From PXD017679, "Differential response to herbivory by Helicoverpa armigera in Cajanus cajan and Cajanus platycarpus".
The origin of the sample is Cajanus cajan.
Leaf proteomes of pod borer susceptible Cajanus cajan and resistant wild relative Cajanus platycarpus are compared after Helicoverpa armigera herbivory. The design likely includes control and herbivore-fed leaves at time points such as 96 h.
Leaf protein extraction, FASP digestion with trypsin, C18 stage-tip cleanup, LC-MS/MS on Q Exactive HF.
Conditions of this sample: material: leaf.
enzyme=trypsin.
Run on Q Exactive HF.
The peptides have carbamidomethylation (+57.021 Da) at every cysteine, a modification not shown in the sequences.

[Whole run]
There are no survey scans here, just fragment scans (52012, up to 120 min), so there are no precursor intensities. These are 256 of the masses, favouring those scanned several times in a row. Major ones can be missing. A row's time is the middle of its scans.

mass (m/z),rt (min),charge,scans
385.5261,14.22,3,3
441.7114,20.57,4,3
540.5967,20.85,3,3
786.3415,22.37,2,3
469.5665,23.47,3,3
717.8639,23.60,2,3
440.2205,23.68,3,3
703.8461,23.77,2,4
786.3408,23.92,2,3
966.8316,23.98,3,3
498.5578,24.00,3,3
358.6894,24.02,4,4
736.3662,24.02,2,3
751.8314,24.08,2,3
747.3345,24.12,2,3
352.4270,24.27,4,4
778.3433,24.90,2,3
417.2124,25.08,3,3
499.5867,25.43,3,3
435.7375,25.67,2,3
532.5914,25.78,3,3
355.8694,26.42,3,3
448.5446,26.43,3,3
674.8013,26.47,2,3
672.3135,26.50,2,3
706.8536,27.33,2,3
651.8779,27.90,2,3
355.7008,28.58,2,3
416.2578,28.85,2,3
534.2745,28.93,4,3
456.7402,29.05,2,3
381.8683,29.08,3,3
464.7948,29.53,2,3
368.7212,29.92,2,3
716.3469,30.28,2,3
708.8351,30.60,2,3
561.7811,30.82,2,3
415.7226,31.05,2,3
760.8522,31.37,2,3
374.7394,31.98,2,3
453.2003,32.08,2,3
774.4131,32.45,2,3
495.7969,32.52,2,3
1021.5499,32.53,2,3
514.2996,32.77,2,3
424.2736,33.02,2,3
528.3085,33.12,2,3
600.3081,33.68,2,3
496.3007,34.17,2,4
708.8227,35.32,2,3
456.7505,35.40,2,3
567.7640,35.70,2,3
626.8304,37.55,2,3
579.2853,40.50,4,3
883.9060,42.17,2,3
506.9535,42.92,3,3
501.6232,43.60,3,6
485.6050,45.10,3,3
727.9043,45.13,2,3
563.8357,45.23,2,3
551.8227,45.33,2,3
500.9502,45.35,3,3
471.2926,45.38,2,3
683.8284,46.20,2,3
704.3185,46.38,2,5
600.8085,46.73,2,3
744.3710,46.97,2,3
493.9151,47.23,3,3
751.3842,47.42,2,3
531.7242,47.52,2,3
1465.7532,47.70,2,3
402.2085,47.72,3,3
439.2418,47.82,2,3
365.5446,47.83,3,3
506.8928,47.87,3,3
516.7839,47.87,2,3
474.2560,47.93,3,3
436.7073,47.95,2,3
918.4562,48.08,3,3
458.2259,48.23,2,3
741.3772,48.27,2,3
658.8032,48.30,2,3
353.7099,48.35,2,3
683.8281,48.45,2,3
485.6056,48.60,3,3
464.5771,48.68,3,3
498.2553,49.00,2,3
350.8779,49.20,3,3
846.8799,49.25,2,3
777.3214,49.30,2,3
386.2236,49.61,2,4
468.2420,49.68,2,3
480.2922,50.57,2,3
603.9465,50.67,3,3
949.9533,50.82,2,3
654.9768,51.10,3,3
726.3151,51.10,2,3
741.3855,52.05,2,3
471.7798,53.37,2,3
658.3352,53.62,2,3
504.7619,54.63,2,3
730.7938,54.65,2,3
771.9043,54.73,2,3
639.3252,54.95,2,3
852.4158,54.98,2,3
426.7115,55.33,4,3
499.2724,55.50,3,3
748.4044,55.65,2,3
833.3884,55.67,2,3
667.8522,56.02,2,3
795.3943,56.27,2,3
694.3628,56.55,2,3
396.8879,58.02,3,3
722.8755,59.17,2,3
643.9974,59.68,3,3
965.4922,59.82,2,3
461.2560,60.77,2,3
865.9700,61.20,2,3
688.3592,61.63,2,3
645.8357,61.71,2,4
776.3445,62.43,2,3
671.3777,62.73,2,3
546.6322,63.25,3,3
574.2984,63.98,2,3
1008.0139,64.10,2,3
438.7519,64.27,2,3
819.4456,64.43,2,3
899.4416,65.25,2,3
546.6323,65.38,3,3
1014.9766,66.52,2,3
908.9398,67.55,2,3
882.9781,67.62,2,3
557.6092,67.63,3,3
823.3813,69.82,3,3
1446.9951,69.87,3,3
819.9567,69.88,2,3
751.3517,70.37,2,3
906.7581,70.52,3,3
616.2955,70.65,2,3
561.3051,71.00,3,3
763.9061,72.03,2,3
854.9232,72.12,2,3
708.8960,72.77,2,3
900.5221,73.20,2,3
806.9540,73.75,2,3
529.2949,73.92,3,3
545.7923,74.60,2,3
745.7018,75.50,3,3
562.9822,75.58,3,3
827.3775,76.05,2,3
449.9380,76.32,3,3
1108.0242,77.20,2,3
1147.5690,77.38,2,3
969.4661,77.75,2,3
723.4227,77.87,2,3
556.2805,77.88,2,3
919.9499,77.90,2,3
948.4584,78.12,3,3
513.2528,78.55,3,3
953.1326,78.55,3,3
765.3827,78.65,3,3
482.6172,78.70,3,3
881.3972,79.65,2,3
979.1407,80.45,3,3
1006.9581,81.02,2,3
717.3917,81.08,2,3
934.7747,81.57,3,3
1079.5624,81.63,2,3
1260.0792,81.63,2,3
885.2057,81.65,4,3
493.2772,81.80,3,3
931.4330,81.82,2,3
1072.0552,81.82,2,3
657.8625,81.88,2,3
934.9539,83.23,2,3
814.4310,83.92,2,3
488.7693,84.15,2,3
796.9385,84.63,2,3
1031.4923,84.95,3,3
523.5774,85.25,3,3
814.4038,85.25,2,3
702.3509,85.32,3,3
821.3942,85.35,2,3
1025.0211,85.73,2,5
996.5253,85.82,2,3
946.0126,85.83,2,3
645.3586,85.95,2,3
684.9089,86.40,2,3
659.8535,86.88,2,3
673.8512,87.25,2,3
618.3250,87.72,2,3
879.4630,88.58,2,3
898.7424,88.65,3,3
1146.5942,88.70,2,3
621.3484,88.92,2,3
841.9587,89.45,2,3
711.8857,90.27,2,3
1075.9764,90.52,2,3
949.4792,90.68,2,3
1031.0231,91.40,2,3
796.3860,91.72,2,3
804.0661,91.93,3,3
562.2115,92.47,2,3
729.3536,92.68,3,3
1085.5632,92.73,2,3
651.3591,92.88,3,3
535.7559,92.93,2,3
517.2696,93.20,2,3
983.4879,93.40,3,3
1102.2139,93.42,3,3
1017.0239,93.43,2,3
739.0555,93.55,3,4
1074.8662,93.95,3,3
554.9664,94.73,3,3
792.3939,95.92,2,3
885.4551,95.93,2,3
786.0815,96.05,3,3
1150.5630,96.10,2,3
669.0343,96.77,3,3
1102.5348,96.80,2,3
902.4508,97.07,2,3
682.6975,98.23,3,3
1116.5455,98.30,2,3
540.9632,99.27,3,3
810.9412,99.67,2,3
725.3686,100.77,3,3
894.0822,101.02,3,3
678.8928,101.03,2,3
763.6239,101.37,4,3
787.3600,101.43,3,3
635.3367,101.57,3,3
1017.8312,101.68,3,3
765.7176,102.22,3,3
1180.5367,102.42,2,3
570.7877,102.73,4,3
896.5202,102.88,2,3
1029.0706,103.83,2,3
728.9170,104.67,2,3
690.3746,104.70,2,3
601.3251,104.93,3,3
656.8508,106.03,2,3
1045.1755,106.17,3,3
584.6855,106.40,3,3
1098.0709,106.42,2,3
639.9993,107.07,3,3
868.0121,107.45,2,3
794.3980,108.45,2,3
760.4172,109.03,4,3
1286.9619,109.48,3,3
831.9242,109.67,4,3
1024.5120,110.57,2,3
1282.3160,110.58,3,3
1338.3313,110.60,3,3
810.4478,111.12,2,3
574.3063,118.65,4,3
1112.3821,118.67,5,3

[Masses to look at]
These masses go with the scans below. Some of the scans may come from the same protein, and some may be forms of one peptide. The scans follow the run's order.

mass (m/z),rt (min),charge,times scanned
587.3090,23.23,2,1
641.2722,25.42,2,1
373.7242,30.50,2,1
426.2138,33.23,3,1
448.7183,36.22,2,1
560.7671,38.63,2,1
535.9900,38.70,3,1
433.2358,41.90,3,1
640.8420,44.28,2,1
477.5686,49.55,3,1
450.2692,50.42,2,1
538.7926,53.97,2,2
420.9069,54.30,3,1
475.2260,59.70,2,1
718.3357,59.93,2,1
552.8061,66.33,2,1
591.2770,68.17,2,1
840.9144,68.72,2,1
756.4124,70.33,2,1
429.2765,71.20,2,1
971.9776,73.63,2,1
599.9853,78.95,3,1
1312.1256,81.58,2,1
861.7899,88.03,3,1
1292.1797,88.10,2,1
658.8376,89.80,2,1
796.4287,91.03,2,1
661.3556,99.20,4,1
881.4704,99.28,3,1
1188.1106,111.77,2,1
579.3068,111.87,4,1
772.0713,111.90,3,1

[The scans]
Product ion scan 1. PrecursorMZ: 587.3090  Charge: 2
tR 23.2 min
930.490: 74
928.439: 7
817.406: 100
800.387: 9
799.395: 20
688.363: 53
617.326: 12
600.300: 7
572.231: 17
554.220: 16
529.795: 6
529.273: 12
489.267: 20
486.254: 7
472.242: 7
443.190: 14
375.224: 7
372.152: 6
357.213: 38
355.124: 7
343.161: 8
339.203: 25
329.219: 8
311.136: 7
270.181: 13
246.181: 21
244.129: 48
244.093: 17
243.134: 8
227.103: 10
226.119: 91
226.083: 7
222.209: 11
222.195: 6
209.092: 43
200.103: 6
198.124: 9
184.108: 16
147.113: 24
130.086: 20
Candidate: DKIEAQNEVK [99%]
From: Clathrin heavy chain (KK1_005682, A0A151U1D4)
Labelled peaks:
- 130.09: y1-NH3
- 147.11: y1
- 200.10: internal AQ
- 226.08: internal NE-H2O
- 226.12: b2-H2O
- 227.10: b2-NH3
- 243.13: internal IE
- 244.09: internal NE
- 244.13: b2
- 246.18: y2
- 329.22: a3
- 339.20: b3-H2O
- 343.16: internal NEV
- 357.21: b3
- 372.15: internal QNE
- 375.22: y3
- 443.19: internal EAQN
- 472.24: y4-NH3
- 486.25: b4
- 489.27: y4
- 529.80: y9++
- 600.30: y5-NH3
- 617.33: y5
- 688.36: y6
- 799.40: b7
- 817.41: y7
- 928.44: b8
- 930.49: y8

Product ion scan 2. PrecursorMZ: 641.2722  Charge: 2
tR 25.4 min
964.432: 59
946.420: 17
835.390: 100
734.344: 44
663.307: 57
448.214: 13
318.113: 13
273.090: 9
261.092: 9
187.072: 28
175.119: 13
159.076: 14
Candidate: DAMETASQSGER [99%]
From: Clathrin heavy chain (KK1_005682, A0A151U1D4)
Labelled peaks:
- 159.08: a2
- 175.12: y1
- 187.07: b2
- 261.09: internal ME
- 318.11: b3
- 448.21: y4
- 663.31: y6
- 734.34: y7
- 835.39: y8
- 946.42: y9-H2O
- 964.43: y9

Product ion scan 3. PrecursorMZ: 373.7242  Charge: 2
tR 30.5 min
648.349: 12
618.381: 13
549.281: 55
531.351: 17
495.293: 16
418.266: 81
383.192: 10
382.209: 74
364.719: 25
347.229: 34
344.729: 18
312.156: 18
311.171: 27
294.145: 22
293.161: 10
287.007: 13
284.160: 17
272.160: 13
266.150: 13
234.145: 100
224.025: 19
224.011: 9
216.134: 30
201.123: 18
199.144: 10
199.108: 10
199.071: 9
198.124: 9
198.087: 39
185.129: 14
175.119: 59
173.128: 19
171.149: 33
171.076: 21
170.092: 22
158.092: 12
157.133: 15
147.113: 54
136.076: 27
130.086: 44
Candidate: QSIALSK [99%]
From: Clathrin heavy chain (KK1_005682, A0A151U1D4)
Labelled peaks:
- 130.09: y1-NH3
- 147.11: y1
- 157.13: internal IA-CO
- 185.13: internal IA
- 198.09: b2-H2O
- 199.07: b2-NH3
- 201.12: y4-NH3++
- 216.13: y2-H2O
- 234.15: y2
- 272.16: internal SIA
- 311.17: b3-H2O
- 312.16: b3-NH3
- 347.23: y3
- 364.72: p-H2O++
- 382.21: b4-H2O
- 383.19: b4-NH3
- 418.27: y4
- 495.29: b5-H2O
- 531.35: y5
- 618.38: y6

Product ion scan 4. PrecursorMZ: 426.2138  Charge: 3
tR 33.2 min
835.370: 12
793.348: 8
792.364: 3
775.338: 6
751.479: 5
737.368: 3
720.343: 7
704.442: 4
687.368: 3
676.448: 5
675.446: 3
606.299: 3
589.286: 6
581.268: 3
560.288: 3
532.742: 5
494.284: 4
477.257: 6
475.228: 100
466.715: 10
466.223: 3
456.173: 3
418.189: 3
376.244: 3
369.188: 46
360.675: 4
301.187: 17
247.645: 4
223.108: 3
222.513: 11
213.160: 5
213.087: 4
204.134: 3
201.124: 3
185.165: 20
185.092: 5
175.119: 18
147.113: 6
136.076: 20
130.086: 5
Candidate: VLDPDNEYRR [99%]
From: Clathrin heavy chain (KK1_005682, A0A151U1D4)
Labelled peaks:
- 136.08: Y immonium
- 175.12: y1
- 185.09: internal DP-CO
- 185.17: a2
- 213.09: internal DP
- 213.16: b2
- 247.65: y3++
- 360.68: y5-NH3++
- 369.19: y5++
- 418.19: y6-NH3++
- 456.17: internal PDNE
- 466.22: y7-H2O++
- 466.72: y7-NH3++
- 475.23: y7++
- 477.26: y3-NH3
- 494.28: y3
- 532.74: y8++
- 589.29: y9++
- 606.30: y4-NH3
- 720.34: y5-NH3
- 737.37: y5
- 775.34: internal PDNEYR
- 835.37: y6-NH3

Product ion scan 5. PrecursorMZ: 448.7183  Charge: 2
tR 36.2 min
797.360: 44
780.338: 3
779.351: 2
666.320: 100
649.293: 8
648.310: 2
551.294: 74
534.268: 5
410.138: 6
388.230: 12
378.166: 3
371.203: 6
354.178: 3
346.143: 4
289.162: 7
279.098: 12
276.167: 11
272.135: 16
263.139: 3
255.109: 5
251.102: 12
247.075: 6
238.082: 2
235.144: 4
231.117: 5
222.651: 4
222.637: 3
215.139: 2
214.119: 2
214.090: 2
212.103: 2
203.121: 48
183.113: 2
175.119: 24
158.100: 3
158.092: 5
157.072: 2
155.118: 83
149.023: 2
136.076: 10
Candidate: VMDYVNR [99%]
From: Clathrin heavy chain (KK1_005682, A0A151U1D4)
Labelled peaks:
- 136.08: Y immonium
- 158.09: y1-NH3
- 175.12: y1
- 203.12: a2
- 214.12: internal VN
- 231.12: b2
- 235.14: internal YV-CO
- 247.08: internal MD
- 251.10: internal DY-CO
- 263.14: internal YV
- 272.14: y2-NH3
- 279.10: internal DY
- 289.16: y2
- 346.14: b3
- 371.20: y3-NH3
- 378.17: internal DYV
- 388.23: y3
- 410.14: internal MDY
- 534.27: y4-NH3
- 551.29: y4
- 648.31: y5-H2O
- 649.29: y5-NH3
- 666.32: y5
- 779.35: y6-H2O
- 780.34: y6-NH3
- 797.36: y6

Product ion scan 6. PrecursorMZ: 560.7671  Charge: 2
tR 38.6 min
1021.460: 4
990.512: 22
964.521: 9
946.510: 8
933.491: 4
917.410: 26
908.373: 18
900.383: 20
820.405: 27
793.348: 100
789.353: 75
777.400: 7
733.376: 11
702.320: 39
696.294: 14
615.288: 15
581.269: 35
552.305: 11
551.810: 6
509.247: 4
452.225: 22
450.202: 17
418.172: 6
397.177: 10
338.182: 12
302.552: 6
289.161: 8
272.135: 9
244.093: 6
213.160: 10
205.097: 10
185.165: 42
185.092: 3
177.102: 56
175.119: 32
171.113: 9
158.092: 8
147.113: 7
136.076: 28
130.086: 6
Against scan 4, this peptide measures about 156.10 Da lighter. Shared peaks include scan 4's b2 and y1. Shifted by that mass, divided by the ion's charge: scan 4's y3 to 338.18 (y2 here), y5 to 581.27 (y4 here), y7++ to 397.18 (y6++ here).
Candidate: VLDPDNEYR [99%]
From: Clathrin heavy chain (KK1_005682, A0A151U1D4)
Labelled peaks:
- 136.08: Y immonium
- 158.09: y1-NH3
- 175.12: y1
- 185.17: a2
- 213.16: b2
- 244.09: internal NE
- 338.18: y2
- 397.18: y6++
- 450.20: y3-NH3
- 581.27: y4
- 696.29: y5
- 793.35: y6
- 908.37: y7
- 1021.46: y8
Further peaks fit a co-eluting peptide: GFQSSYYNR/2 at m/z 561.25, with b2 205.10, y2 289.16, y3 452.23, y4 615.29, y5 702.32, y6 789.35, y7 917.41

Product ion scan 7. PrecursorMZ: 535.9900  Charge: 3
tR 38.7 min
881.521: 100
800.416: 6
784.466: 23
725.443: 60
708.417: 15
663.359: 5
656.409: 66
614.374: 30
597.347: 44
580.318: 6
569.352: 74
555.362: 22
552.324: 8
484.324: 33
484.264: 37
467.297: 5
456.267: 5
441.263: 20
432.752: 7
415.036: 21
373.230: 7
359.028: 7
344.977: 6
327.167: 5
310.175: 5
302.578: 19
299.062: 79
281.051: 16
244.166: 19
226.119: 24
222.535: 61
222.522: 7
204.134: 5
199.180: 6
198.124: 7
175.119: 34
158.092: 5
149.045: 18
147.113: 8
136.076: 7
Candidate: RQAQLKPQTAPVLR [99%]
From: Cyanate hydratase (CYN, A0A151SRU1)
Labelled peaks:
- 158.09: y1-NH3
- 175.12: y1
- 198.12: internal PQ-CO
- 226.12: internal PQ
- 327.17: internal PQT
- 432.75: y8-NH3++
- 441.26: y8++
- 456.27: a4
- 467.30: y4-NH3
- 484.26: b4
- 484.32: y4
- 555.36: y5
- 569.35: a5
- 580.32: b5-NH3
- 597.35: b5
- 656.41: y6
- 708.42: b6-NH3
- 725.44: b6
- 784.47: y7
- 881.52: y8

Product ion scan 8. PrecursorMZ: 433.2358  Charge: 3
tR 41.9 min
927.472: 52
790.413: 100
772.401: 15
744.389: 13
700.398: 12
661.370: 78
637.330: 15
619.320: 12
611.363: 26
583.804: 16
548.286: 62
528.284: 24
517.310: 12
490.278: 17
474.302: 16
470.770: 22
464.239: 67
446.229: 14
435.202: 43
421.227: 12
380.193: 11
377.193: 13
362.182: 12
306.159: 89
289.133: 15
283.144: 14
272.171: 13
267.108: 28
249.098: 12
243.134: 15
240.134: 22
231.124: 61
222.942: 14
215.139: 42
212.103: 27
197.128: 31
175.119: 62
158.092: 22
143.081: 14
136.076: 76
Candidate: IEKHELLEMR [99%]
From: Clathrin heavy chain (KK1_005682, A0A151U1D4)
Labelled peaks:
- 158.09: y1-NH3
- 175.12: y1
- 215.14: a2
- 243.13: b2
- 249.10: internal HE-H2O
- 267.11: internal HE
- 289.13: y2-NH3
- 306.16: y2
- 362.18: internal HEL-H2O
- 380.19: internal HEL
- 435.20: y3
- 464.24: y7++
- 490.28: b4-H2O
- 528.28: y8++
- 548.29: y4
- 583.80: y9-H2O++
- 619.32: b5-H2O
- 637.33: b5
- 661.37: y5
- 772.40: y6-H2O
- 790.41: y6
- 927.47: y7

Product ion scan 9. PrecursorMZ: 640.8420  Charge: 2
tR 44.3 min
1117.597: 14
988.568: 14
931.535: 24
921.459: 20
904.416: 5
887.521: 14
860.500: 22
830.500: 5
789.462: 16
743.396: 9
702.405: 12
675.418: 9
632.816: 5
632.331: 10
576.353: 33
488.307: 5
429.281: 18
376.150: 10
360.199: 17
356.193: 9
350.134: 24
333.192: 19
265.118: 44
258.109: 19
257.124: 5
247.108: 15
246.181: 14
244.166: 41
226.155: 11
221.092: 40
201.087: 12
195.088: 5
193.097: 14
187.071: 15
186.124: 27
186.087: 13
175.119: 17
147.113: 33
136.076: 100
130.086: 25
Candidate: EYTGKVDELVK [99%]
From: Clathrin heavy chain (KK1_005682, A0A151U1D4)
Labelled peaks:
- 130.09: y1-NH3
- 136.08: Y immonium
- 147.11: y1
- 246.18: y2
- 265.12: a2
- 376.15: b3-H2O
- 488.31: y4
- 632.33: p-NH3++
- 702.41: y6
- 830.50: y7
- 887.52: y8
- 988.57: y9

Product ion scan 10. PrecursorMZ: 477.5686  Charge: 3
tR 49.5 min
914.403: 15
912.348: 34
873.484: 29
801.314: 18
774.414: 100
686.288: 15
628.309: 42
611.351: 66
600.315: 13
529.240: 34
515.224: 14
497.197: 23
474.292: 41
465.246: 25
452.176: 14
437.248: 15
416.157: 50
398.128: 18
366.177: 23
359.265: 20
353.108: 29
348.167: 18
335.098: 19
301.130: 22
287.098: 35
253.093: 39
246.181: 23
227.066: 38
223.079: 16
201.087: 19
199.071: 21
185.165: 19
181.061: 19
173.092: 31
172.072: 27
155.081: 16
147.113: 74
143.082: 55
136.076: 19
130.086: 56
Candidate: AAEDGNVYHDLVK [99%]
From: Clathrin heavy chain (KK1_005682, A0A151U1D4)
Labelled peaks:
- 130.09: y1-NH3
- 136.08: Y immonium
- 143.08: b2
- 147.11: y1
- 172.07: internal GN
- 173.09: internal AE-CO
- 201.09: internal AE
- 246.18: y2
- 253.09: internal HD
- 287.10: internal DGN
- 301.13: internal YH
- 359.27: y3
- 366.18: internal HDL
- 416.16: internal YHD
- 437.25: y7++
- 465.25: internal HDLV
- 474.29: y4
- 515.22: internal VYHD
- 529.24: internal YHDL
- 611.35: y5
- 774.41: y6
- 873.48: y7

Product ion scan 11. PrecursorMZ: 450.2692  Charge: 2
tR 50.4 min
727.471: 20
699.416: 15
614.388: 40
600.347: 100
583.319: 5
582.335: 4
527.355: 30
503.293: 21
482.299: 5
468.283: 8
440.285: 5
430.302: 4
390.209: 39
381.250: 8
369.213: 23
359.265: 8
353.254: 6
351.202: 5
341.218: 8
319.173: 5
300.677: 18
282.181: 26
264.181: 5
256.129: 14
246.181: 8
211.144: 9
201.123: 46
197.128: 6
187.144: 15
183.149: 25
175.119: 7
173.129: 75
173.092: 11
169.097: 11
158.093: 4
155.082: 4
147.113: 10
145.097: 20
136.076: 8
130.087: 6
Candidate: SIVPIASGR [99%]
From: Aspartic proteinase nepenthesin-1 (KK1_040310, A0A151R7C5)
Labelled peaks:
- 158.09: y1-NH3
- 173.13: a2
- 175.12: y1
- 183.15: internal PI-CO
- 197.13: internal VP
- 201.12: b2
- 211.14: internal PI
- 282.18: b3-H2O
- 300.68: y6++
- 319.17: y3
- 369.21: internal PIAS
- 381.25: internal VPIA
- 390.21: y4
- 503.29: y5
- 582.34: y6-H2O
- 583.32: y6-NH3
- 600.35: y6
- 699.42: y7

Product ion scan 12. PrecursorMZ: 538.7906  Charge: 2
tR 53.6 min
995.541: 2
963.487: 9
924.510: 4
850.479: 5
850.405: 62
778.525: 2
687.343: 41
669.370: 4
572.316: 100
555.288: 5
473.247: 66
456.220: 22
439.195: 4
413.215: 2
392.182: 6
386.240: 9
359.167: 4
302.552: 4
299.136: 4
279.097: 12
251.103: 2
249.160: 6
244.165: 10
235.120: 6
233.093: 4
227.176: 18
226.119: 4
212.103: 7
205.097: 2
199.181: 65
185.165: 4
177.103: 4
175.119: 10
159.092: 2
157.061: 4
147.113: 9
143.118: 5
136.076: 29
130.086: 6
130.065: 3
Candidate: LLYDVPNSR [99%]
From: Aspartic proteinase nepenthesin-1 (KK1_040310, A0A151R7C5)
Labelled peaks:
- 136.08: Y immonium
- 175.12: y1
- 199.18: a2
- 212.10: internal PN
- 227.18: b2
- 251.10: internal YD-CO
- 279.10: internal YD
- 299.14: internal PNS
- 359.17: y3-NH3
- 392.18: internal LYD
- 456.22: y4-NH3
- 473.25: y4
- 555.29: y5-NH3
- 572.32: y5
- 687.34: y6
- 850.41: y7
- 963.49: y8

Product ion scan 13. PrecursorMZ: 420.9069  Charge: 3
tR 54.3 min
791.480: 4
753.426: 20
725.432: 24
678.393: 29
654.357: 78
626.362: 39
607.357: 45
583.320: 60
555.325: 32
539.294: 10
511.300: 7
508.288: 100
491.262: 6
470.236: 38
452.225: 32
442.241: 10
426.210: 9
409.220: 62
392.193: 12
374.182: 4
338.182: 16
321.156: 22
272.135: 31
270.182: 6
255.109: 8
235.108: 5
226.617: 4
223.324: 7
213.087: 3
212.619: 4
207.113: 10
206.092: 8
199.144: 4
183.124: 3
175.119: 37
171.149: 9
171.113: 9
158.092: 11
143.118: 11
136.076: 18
Candidate: RDPTLAVVAYR [99%]
From: Clathrin heavy chain (KK1_005682, A0A151U1D4)
Labelled peaks:
- 136.08: Y immonium
- 143.12: internal AV-CO
- 158.09: y1-NH3
- 171.11: internal AV
- 171.15: internal VV-CO
- 175.12: y1
- 199.14: internal VV
- 207.11: internal AY-CO
- 213.09: internal DP
- 226.62: b4-H2O++
- 235.11: internal AY
- 255.11: b2-NH3
- 270.18: internal AVV
- 272.14: b2
- 321.16: y2-NH3
- 338.18: y2
- 392.19: y3-NH3
- 409.22: y3
- 442.24: a4
- 452.23: b4-H2O
- 470.24: b4
- 491.26: y4-NH3
- 508.29: y4
- 555.33: a5
- 583.32: b5
- 607.36: y5
- 626.36: a6
- 654.36: b6
- 678.39: y6
- 725.43: a7
- 753.43: b7
- 791.48: y7

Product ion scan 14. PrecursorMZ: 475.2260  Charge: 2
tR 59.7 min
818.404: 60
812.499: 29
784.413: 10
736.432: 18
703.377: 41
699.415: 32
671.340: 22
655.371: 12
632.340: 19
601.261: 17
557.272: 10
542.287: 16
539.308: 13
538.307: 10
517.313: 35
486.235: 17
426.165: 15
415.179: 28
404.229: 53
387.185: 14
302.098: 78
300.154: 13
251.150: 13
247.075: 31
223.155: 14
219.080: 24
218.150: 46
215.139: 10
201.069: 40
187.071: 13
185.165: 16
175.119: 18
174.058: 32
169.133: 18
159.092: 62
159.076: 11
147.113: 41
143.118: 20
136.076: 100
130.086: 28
Candidate: MDADLWAK [99%]
From: Clathrin heavy chain (KK1_005682, A0A151U1D4)
Labelled peaks:
- 130.09: y1-NH3
- 147.11: y1
- 159.08: internal DA-CO
- 159.09: W immonium
- 187.07: internal DA
- 218.15: y2
- 219.08: a2
- 247.08: b2
- 300.15: internal ADL
- 302.10: internal DAD
- 404.23: y3
- 415.18: internal DADL
- 486.24: internal ADLW
- 517.31: y4
- 632.34: y5
- 703.38: y6
- 818.40: y7

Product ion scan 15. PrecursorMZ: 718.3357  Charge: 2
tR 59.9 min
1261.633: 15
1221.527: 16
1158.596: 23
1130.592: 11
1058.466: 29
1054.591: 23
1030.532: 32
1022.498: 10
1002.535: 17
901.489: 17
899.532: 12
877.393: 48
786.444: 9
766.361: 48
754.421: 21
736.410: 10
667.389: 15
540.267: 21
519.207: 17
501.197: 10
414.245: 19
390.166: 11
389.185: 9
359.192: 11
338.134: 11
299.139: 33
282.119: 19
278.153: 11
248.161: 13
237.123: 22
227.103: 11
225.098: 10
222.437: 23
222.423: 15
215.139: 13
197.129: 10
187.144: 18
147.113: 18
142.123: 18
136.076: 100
Candidate: no confident match
A peptide near this m/z would explain some peaks: RGSIPGVSFEQMK/2 at m/z 718.37, with y1 147.11, y2 278.15, b4 414.25, b7 667.39, b8 754.42, b9 901.49, y9 1022.50, b10 1030.53, b11 1158.60

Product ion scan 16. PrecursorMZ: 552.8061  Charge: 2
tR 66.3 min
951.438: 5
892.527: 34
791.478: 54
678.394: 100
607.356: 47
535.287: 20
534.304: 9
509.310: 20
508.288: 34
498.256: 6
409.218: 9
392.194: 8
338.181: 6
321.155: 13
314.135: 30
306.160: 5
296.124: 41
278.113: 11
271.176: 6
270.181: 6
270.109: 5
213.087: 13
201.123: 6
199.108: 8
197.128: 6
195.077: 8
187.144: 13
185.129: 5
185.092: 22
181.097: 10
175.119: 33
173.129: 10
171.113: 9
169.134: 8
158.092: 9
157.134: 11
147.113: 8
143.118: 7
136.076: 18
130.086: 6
Against scan 13, the neutral mass is about 156.10 Da lighter. Recurring here: scan 13's y1, y2, y3, y4, y5, y6 and y7. Shifted by that mass: that scan's b4 to 314.14 (b3 here), b6 to 498.26 (b5 here).
Candidate: DPTLAVVAYR [99%]
From: Clathrin heavy chain (KK1_005682, A0A151U1D4)
Labelled peaks:
- 136.08: Y immonium
- 143.12: internal AV-CO
- 157.13: internal LA-CO
- 158.09: y1-NH3
- 171.11: internal AV
- 175.12: y1
- 181.10: internal PT-H2O
- 185.09: a2
- 185.13: internal LA
- 195.08: b2-H2O
- 199.11: internal PT
- 213.09: b2
- 270.18: internal AVV
- 296.12: b3-H2O
- 314.14: b3
- 321.16: y2-NH3
- 338.18: y2
- 392.19: y3-NH3
- 409.22: y3
- 498.26: b5
- 508.29: y4
- 607.36: y5
- 678.39: y6
- 791.48: y7
- 892.53: y8

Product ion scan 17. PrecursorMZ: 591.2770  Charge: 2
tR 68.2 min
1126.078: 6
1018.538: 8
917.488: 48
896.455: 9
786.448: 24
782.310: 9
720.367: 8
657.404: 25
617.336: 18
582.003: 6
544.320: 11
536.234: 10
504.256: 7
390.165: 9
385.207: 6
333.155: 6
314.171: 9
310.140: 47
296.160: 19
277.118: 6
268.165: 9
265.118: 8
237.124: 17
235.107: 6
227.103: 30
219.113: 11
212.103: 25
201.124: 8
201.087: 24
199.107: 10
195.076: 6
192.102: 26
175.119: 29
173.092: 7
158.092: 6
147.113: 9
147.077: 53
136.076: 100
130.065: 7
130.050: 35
Candidate: EAIAFNPEYQ [99%]
From: mitogen-activated protein kinase (KK1_044841, A0A151QV35)
Labelled peaks:
- 130.05: y1-NH3
- 136.08: Y immonium
- 147.08: y1
- 173.09: a2
- 199.11: internal PE-CO
- 201.09: b2
- 212.10: internal NP
- 219.11: internal AF
- 227.10: internal PE
- 296.16: b3-H2O
- 310.14: y2
- 314.17: b3
- 333.16: internal AFN
- 385.21: b4
- 390.17: internal PEY
- 536.23: y4

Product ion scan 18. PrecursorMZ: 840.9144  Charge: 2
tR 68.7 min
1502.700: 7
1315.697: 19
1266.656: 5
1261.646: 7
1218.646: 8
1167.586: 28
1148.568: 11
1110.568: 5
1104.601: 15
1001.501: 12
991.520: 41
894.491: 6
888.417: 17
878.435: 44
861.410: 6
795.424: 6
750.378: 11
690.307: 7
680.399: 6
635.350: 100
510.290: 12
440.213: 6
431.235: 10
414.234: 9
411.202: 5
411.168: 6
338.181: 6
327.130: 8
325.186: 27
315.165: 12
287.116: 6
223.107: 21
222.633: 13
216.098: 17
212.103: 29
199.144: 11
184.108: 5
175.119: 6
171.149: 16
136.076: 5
Candidate: SYDPNLIQDPTVYR [99%]
From: Cyanate hydratase (CYN, A0A151SRU1)
Labelled peaks:
- 136.08: Y immonium
- 175.12: y1
- 184.11: internal PN-CO
- 212.10: internal PN
- 223.11: a2
- 325.19: internal PNL
- 327.13: internal DPN
- 338.18: y2
- 440.21: internal DPNL
- 635.35: y5
- 690.31: b6
- 750.38: y6
- 861.41: y7-NH3
- 878.44: y7
- 991.52: y8
- 1104.60: y9
- 1218.65: y10
- 1315.70: y11

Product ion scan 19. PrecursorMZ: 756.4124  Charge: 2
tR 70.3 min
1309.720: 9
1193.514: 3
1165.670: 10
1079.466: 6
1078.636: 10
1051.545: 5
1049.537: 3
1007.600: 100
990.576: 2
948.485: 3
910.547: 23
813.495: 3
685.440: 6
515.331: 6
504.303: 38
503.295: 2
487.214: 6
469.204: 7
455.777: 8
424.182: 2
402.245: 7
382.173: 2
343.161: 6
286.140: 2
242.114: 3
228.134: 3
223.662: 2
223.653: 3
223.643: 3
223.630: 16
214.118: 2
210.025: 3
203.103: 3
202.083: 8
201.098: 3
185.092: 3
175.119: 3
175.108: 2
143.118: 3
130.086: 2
Candidate: TTGSSAPPQGLLGLGR [99%]
From: Aspartic proteinase nepenthesin-1 (KK1_040310, A0A151R7C5)
Labelled peaks:
- 175.11: a2
- 175.12: y1
- 185.09: b2-H2O
- 203.10: b2
- 228.13: internal GLG
- 242.11: b3-H2O
- 343.16: internal SSAP
- 402.25: y4
- 455.78: y9++
- 487.21: b6-H2O
- 504.30: y10++
- 515.33: y5
- 685.44: y7
- 813.50: y8
- 910.55: y9
- 990.58: y10-NH3
- 1007.60: y10
- 1078.64: y11
- 1165.67: y12
- 1309.72: y14

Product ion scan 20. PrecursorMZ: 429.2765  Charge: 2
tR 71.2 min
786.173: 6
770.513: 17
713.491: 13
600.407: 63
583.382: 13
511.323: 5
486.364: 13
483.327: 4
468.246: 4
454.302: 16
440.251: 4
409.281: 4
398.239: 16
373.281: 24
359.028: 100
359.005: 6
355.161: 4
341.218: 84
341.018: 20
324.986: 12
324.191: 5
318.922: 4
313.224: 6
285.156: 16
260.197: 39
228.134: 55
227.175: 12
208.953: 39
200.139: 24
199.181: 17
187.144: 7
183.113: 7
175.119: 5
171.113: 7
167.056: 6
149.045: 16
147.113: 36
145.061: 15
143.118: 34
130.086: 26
Candidate: GLGGISLLK [80%] / LVQGSLLK [5%]
Different peptides fit this precursor.
From: Aladin (KK1_018712, A0A151TAR0), if the peptide is right
Labelled peaks (top candidate):
- 130.09: y1-NH3
- 143.12: a2
- 147.11: y1
- 171.11: b2
- 200.14: a3
- 228.13: b3
- 260.20: y2
- 285.16: b4
- 341.22: internal LGGI
- 373.28: y3
- 398.24: b5

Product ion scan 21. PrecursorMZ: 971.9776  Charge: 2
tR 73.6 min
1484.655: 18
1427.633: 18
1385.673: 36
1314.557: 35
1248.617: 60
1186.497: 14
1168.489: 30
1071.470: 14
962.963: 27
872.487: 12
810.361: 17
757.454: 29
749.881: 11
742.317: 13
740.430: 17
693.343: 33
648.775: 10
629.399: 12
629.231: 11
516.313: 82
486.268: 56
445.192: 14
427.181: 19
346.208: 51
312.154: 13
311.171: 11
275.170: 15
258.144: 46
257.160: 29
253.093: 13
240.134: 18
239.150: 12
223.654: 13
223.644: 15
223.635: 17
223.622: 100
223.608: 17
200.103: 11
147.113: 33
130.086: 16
Candidate: ESIDLHDNFDQIGLAQK [99%]
From: Clathrin heavy chain (KK1_005682, A0A151U1D4)
Labelled peaks:
- 130.09: y1-NH3
- 147.11: y1
- 200.10: internal AQ
- 253.09: internal HD
- 257.16: y2-H2O
- 258.14: y2-NH3
- 275.17: y2
- 312.15: b3-H2O
- 346.21: y3
- 427.18: b4-H2O
- 445.19: b4
- 516.31: y5
- 629.40: y6
- 648.78: b11-H2O++
- 693.34: y12++
- 740.43: y7-NH3
- 749.88: y13++
- 757.45: y7
- 810.36: b7
- 872.49: y8
- 962.96: p-H2O++
- 1071.47: b9
- 1168.49: b10-H2O
- 1186.50: b10
- 1248.62: y11
- 1314.56: b11
- 1385.67: y12
- 1427.63: b12
- 1484.66: b13

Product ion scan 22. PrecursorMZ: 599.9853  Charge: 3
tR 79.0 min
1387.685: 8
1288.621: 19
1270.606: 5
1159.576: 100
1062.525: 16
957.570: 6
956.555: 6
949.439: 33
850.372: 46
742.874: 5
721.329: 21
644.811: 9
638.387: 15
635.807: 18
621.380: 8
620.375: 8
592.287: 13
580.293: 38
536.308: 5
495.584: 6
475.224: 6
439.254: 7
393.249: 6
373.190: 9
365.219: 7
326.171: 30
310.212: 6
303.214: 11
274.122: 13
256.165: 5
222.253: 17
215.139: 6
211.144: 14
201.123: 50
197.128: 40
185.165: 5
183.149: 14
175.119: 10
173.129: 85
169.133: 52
Candidate: SLLPVEPLVEECEKR [99%]
From: Clathrin heavy chain (KK1_005682, A0A151U1D4)
Labelled peaks:
- 169.13: internal PV-CO
- 173.13: a2
- 175.12: y1
- 183.15: internal LP-CO
- 197.13: internal PV
- 201.12: b2
- 211.14: internal LP
- 303.21: y2
- 310.21: internal LPV
- 326.17: internal PVE
- 393.25: b4-H2O
- 439.25: internal LPVE
- 475.22: y7++
- 495.58: y12+++
- 536.31: internal PVEPL
- 580.29: y9++
- 592.29: y4
- 635.81: y10-H2O++
- 644.81: y10++
- 721.33: y5
- 742.87: y12++
- 850.37: y6
- 949.44: y7
- 1062.53: y8
- 1159.58: y9
- 1270.61: y10-H2O
- 1288.62: y10
- 1387.69: y11

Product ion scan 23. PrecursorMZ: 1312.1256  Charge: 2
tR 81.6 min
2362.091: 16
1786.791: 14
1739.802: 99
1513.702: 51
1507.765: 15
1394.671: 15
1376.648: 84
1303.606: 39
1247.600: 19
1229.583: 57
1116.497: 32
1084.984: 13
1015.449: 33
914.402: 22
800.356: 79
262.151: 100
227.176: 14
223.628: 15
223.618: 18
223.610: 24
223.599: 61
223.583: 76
Candidate: IIIDSNNNPEHFLTTNPYYDSR [99%]
From: Clathrin heavy chain (KK1_005682, A0A151U1D4)
Labelled peaks:
- 227.18: b2
- 262.15: y2
- 800.36: y6
- 914.40: y7
- 1015.45: y8
- 1084.98: y18++
- 1116.50: y9
- 1229.58: y10
- 1247.60: b11
- 1303.61: p-NH3++
- 1376.65: y11
- 1394.67: b12
- 1507.77: b13
- 1513.70: y12
- 1739.80: y14
- 2362.09: b20

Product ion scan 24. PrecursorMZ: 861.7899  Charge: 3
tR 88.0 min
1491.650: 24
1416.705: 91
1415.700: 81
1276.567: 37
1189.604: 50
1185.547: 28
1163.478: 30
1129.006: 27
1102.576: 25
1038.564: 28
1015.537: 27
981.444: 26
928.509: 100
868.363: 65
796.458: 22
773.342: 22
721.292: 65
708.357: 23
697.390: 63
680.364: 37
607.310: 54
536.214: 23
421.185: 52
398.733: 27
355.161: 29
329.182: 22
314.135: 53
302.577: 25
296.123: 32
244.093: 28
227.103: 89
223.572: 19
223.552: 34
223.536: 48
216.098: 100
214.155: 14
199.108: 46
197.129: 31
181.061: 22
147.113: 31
Candidate: QLIDQVVSTALPESSSPEQVSAAVK [90%]
From: Clathrin heavy chain (KK1_005682, A0A151U1D4)
Labelled peaks:
- 147.11: y1
- 214.16: a2
- 296.12: internal PES-H2O
- 314.14: internal PES
- 329.18: internal VSAA
- 355.16: internal PEQ
- 680.36: b6-NH3
- 697.39: b6
- 708.36: y14++
- 796.46: b7
- 928.51: y9
- 1015.54: y10
- 1102.58: y11
- 1189.60: y12
- 1415.70: y14
- 1416.71: y14 isotope

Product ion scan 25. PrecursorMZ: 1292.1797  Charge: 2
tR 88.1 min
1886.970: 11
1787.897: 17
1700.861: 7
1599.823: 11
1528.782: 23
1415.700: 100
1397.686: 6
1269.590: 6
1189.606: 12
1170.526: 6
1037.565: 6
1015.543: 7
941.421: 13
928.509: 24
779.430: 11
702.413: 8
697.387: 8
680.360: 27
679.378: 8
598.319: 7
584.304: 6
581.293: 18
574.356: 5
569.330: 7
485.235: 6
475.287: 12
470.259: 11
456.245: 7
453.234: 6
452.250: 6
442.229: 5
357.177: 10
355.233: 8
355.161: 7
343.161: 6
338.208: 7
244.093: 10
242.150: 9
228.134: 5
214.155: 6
Same neutral mass as scan 24, at another charge and at about the same time. Shared peaks include that scan's b6, y9, y10, y12 and y14.
Candidate: QLIDQVVSTALPESSSPEQVSAAVK [99%]
From: Clathrin heavy chain (KK1_005682, A0A151U1D4)
Labelled peaks:
- 214.16: a2
- 228.13: internal QV
- 242.15: b2
- 244.09: internal DQ
- 338.21: b3-NH3
- 343.16: internal DQV
- 355.16: internal PEQ
- 355.23: b3
- 357.18: internal IDQ
- 442.23: internal DQVV
- 452.25: b4-H2O
- 453.23: b4-NH3
- 456.25: internal IDQV
- 470.26: b4
- 475.29: y5
- 574.36: y6
- 581.29: b5-NH3
- 598.32: b5
- 679.38: b6-H2O
- 680.36: b6-NH3
- 697.39: b6
- 702.41: y7
- 779.43: b7-NH3
- 928.51: y9
- 1015.54: y10
- 1037.57: b10-H2O
- 1189.61: y12
- 1397.69: y14-H2O
- 1415.70: y14
- 1528.78: y15
- 1599.82: y16
- 1700.86: y17
- 1787.90: y18
- 1886.97: y19

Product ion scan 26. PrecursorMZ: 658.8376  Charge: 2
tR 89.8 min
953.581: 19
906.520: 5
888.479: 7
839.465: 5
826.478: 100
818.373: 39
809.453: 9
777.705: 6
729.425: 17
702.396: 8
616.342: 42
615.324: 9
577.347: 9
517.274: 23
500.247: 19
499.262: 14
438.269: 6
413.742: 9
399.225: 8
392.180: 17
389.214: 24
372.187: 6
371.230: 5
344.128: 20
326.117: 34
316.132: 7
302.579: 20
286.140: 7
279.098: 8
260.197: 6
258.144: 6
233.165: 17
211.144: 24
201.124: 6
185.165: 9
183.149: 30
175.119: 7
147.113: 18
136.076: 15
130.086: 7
Candidate: no confident match

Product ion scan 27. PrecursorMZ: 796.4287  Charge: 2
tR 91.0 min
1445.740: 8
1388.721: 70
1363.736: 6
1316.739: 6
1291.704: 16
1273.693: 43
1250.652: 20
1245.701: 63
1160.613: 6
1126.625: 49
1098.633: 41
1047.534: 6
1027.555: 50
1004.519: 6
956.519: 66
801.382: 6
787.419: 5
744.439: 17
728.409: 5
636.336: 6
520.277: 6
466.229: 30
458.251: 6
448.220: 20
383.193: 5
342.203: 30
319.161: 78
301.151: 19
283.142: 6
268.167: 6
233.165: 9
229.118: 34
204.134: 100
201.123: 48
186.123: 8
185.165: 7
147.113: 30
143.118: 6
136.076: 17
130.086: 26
Candidate: GVDGKDRVVVTFDGK [40%]
From: Cyanate hydratase (CYN, A0A151SRU1), if the peptide is right
Labelled peaks:
- 130.09: y1-NH3
- 147.11: y1
- 186.12: y2-H2O
- 201.12: internal VT
- 204.13: y2
- 301.15: y3-H2O
- 319.16: y3
- 448.22: y4-H2O
- 466.23: y4
- 787.42: p-H2O++
- 1098.63: a11
- 1126.63: b11
- 1245.70: y11-H2O
- 1273.69: b12
- 1388.72: b13
- 1445.74: b14

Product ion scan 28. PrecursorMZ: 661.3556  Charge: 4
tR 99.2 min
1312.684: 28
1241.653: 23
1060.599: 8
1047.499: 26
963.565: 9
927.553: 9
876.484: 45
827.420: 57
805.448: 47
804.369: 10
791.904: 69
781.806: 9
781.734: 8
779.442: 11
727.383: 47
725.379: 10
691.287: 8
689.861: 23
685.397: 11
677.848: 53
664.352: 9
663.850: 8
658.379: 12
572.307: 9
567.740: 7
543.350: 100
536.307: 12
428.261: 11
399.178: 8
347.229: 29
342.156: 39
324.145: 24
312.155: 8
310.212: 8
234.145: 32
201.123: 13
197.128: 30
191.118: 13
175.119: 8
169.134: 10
Candidate: GFHGEYLSRPPLVEAIAFDPVLSK [99%]
From: Glycosyl hydrolase family 13 catalytic domain-containing protein (KK1_009906, A0A151TUJ1)
Labelled peaks:
- 169.13: internal PV-CO
- 197.13: internal PV
- 201.12: internal LS
- 234.15: y2
- 310.21: internal PLV
- 312.16: internal DPV
- 324.15: b3-H2O
- 342.16: b3
- 347.23: y3
- 399.18: b4
- 536.31: internal PPLVE
- 543.35: y5
- 658.38: y6
- 677.85: b12++
- 691.29: b6
- 727.38: b13++
- 791.90: b14++
- 804.37: b7
- 805.45: y7
- 827.42: b15++
- 876.48: y8
- 1047.50: b9
- 1060.60: y10

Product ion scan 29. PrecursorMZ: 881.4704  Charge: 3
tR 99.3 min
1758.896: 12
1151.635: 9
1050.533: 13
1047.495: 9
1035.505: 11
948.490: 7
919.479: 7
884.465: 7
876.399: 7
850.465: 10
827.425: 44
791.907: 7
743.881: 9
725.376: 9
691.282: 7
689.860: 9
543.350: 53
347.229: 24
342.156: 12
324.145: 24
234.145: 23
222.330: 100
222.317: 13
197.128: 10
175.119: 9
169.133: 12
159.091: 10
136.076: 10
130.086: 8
The same neutral mass as scan 28, in a different charge state and at about the same time. The peaks in common include scan 28's b3, b6, b9, b14++, b15++, y2, y3 and y5.
Candidate: GFHGEYLSRPPLVEAIAFDPVLSK [90%]
From: Glycosyl hydrolase family 13 catalytic domain-containing protein (KK1_009906, A0A151TUJ1)
Labelled peaks:
- 130.09: y1-NH3
- 136.08: Y immonium
- 169.13: internal PV-CO
- 197.13: internal PV
- 234.15: y2
- 324.15: b3-H2O
- 342.16: b3
- 347.23: y3
- 543.35: y5
- 691.28: b6
- 791.91: b14++
- 827.43: b15++
- 919.48: b17++
- 1047.50: b9
- 1050.53: b19++

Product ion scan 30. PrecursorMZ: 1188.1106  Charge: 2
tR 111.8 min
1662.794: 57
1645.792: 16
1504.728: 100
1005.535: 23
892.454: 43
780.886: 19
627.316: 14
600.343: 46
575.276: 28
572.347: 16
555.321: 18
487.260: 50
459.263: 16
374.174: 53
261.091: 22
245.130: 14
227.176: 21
Candidate: LLMELIGTPSEADLGFLNENAK [90%]
From: mitogen-activated protein kinase (KK1_044841, A0A151QV35)
Labelled peaks:
- 227.18: b2
- 245.13: internal LM
- 261.09: internal ME
- 374.17: internal LME
- 459.26: a4
- 487.26: b4
- 572.35: a5
- 575.28: y5
- 600.34: b5
- 892.45: y8
- 1005.54: y9
- 1504.73: y14
- 1662.79: y16

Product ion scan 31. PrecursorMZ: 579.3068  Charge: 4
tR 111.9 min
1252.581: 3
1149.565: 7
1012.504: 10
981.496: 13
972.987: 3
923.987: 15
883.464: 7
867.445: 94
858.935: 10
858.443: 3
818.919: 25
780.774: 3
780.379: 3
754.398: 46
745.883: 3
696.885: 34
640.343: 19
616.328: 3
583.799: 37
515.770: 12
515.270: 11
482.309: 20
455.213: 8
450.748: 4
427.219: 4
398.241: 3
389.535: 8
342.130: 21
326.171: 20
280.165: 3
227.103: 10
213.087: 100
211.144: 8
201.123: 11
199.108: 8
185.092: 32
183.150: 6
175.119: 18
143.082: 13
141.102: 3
Candidate: AALPDLPEDLLHEMMRPPLR [99%]
From: Cyanate hydratase (CYN, A0A151SRU1)
Labelled peaks:
- 143.08: b2
- 175.12: y1
- 183.15: internal LP-CO
- 185.09: internal PD-CO
- 199.11: internal PE-CO
- 211.14: internal LP
- 213.09: internal PD
- 227.10: internal PE
- 326.17: internal LPD
- 342.13: internal PED
- 389.54: y9+++
- 450.75: y7++
- 455.21: internal DLPE
- 482.31: y4
- 515.27: y8++
- 515.77: y8++ isotope
- 583.80: y9++
- 616.33: y15+++
- 640.34: y10++
- 696.89: y11++
- 745.88: y12-NH3++
- 754.40: y12++
- 818.92: y13++
- 858.44: y14-H2O++
- 858.94: y14-NH3++
- 867.45: y14++
- 883.46: y7-NH3
- 923.99: y15++
- 972.99: y16-NH3++
- 981.50: y16++
- 1012.50: y8-NH3
- 1149.57: y9-NH3

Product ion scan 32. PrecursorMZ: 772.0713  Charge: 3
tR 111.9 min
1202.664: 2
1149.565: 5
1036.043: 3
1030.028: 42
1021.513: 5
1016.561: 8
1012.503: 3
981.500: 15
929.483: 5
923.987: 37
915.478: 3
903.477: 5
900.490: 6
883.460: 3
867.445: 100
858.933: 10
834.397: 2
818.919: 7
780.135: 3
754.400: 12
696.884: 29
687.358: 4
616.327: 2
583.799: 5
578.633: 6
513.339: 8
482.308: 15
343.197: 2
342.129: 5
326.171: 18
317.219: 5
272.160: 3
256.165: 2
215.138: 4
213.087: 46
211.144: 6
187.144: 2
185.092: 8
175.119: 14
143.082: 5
Same neutral mass as scan 31, in a different charge state and at about the same time. The peaks in common include scan 31's y4, y9++, y11++, y12++, y13++, y14++, y15++ and y16++.
Candidate: AALPDLPEDLLHEMMRPPLR [99%]
From: Cyanate hydratase (CYN, A0A151SRU1)
Labelled peaks:
- 143.08: b2
- 175.12: y1
- 185.09: internal PD-CO
- 211.14: internal LP
- 213.09: internal PD
- 256.17: b3
- 326.17: internal LPD
- 342.13: internal PED
- 482.31: y4
- 583.80: y9++
- 696.88: y11++
- 754.40: y12++
- 818.92: y13++
- 858.93: y14-NH3++
- 867.45: y14++
- 883.46: y7-NH3
- 900.49: y7
- 915.48: y15-NH3++
- 923.99: y15++
- 981.50: y16++
- 1012.50: y8-NH3
- 1021.51: y17-NH3++
- 1030.03: y17++
- 1149.57: y9-NH3

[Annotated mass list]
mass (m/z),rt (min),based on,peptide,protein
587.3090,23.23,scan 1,DKIEAQNEVK,Clathrin heavy chain (A0A151U1D4)
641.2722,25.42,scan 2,DAMETASQSGER,Clathrin heavy chain (A0A151U1D4)
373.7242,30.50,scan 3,QSIALSK,Clathrin heavy chain (A0A151U1D4)
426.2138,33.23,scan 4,VLDPDNEYRR,Clathrin heavy chain (A0A151U1D4)
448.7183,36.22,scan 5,VMDYVNR,Clathrin heavy chain (A0A151U1D4)
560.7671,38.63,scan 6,VLDPDNEYR,Clathrin heavy chain (A0A151U1D4)
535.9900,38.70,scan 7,RQAQLKPQTAPVLR,CYN
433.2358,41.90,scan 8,IEKHELLEMR,Clathrin heavy chain (A0A151U1D4)
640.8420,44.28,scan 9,EYTGKVDELVK,Clathrin heavy chain (A0A151U1D4)
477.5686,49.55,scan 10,AAEDGNVYHDLVK,Clathrin heavy chain (A0A151U1D4)
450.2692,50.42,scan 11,SIVPIASGR,Aspartic proteinase nepenthesin-1 (A0A151R7C5)
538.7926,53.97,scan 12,LLYDVPNSR,Aspartic proteinase nepenthesin-1 (A0A151R7C5)
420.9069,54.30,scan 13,RDPTLAVVAYR,Clathrin heavy chain (A0A151U1D4)
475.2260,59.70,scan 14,MDADLWAK,Clathrin heavy chain (A0A151U1D4)
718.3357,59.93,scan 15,unknown,-
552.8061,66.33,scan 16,DPTLAVVAYR,Clathrin heavy chain (A0A151U1D4)
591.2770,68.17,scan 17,EAIAFNPEYQ,mitogen-activated protein kinase (A0A151QV35)
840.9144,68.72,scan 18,SYDPNLIQDPTVYR,CYN
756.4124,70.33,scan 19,TTGSSAPPQGLLGLGR,Aspartic proteinase nepenthesin-1 (A0A151R7C5)
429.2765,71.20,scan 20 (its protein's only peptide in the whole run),GLGGISLLK (uncertain),"Aladin (A0A151TAR0), if the peptide is right (rests on one peptide)"
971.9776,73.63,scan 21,ESIDLHDNFDQIGLAQK,Clathrin heavy chain (A0A151U1D4)
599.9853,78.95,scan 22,SLLPVEPLVEECEKR,Clathrin heavy chain (A0A151U1D4)
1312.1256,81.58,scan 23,IIIDSNNNPEHFLTTNPYYDSR,Clathrin heavy chain (A0A151U1D4)
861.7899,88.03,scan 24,QLIDQVVSTALPESSSPEQVSAAVK,Clathrin heavy chain (A0A151U1D4)
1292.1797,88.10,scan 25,QLIDQVVSTALPESSSPEQVSAAVK,Clathrin heavy chain (A0A151U1D4)
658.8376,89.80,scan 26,unknown,-
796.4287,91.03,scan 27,GVDGKDRVVVTFDGK (only a guess),"CYN, if the peptide is right"
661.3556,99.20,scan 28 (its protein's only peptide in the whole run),GFHGEYLSRPPLVEAIAFDPVLSK,Glycosyl hydrolase family 13 catalytic domain-containing protein (A0A151TUJ1) (rests on one peptide)
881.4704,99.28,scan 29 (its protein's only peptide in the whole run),GFHGEYLSRPPLVEAIAFDPVLSK,Glycosyl hydrolase family 13 catalytic domain-containing protein (A0A151TUJ1) (rests on one peptide)
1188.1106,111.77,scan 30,LLMELIGTPSEADLGFLNENAK,mitogen-activated protein kinase (A0A151QV35)
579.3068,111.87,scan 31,AALPDLPEDLLHEMMRPPLR,CYN
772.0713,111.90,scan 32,AALPDLPEDLLHEMMRPPLR,CYN

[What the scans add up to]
- Scans 1, 2, 3, 4, 5, 6, 8, 9, 10, 13, 14, 16, 21, 22, 23, 24 and 25: 16 peptides of Clathrin heavy chain (KK1_005682, A0A151U1D4). These scans cover residues 852-866, 896-917, 926-936, 965-1007, 1054-1060, 1157-1169, 1496-1522, 1537-1543, 1550-1561 and 1619-1639 of its 1707 residues.
- Scans 7, 18, 31 and 32: 3 peptides of Cyanate hydratase (CYN, A0A151SRU1). These scans cover residues 43-90 of its 171 residues. Scan 27 may belong here too.
- Scans 11, 12 and 19: 3 peptides of Aspartic proteinase nepenthesin-1 (KK1_040310, A0A151R7C5). These scans cover residues 81-89, 205-220 and 416-424 of its 433 residues.
- Scans 17 and 30: 2 peptides of mitogen-activated protein kinase (KK1_044841, A0A151QV35). These scans cover residues 237-258 and 347-356 of its 356 residues.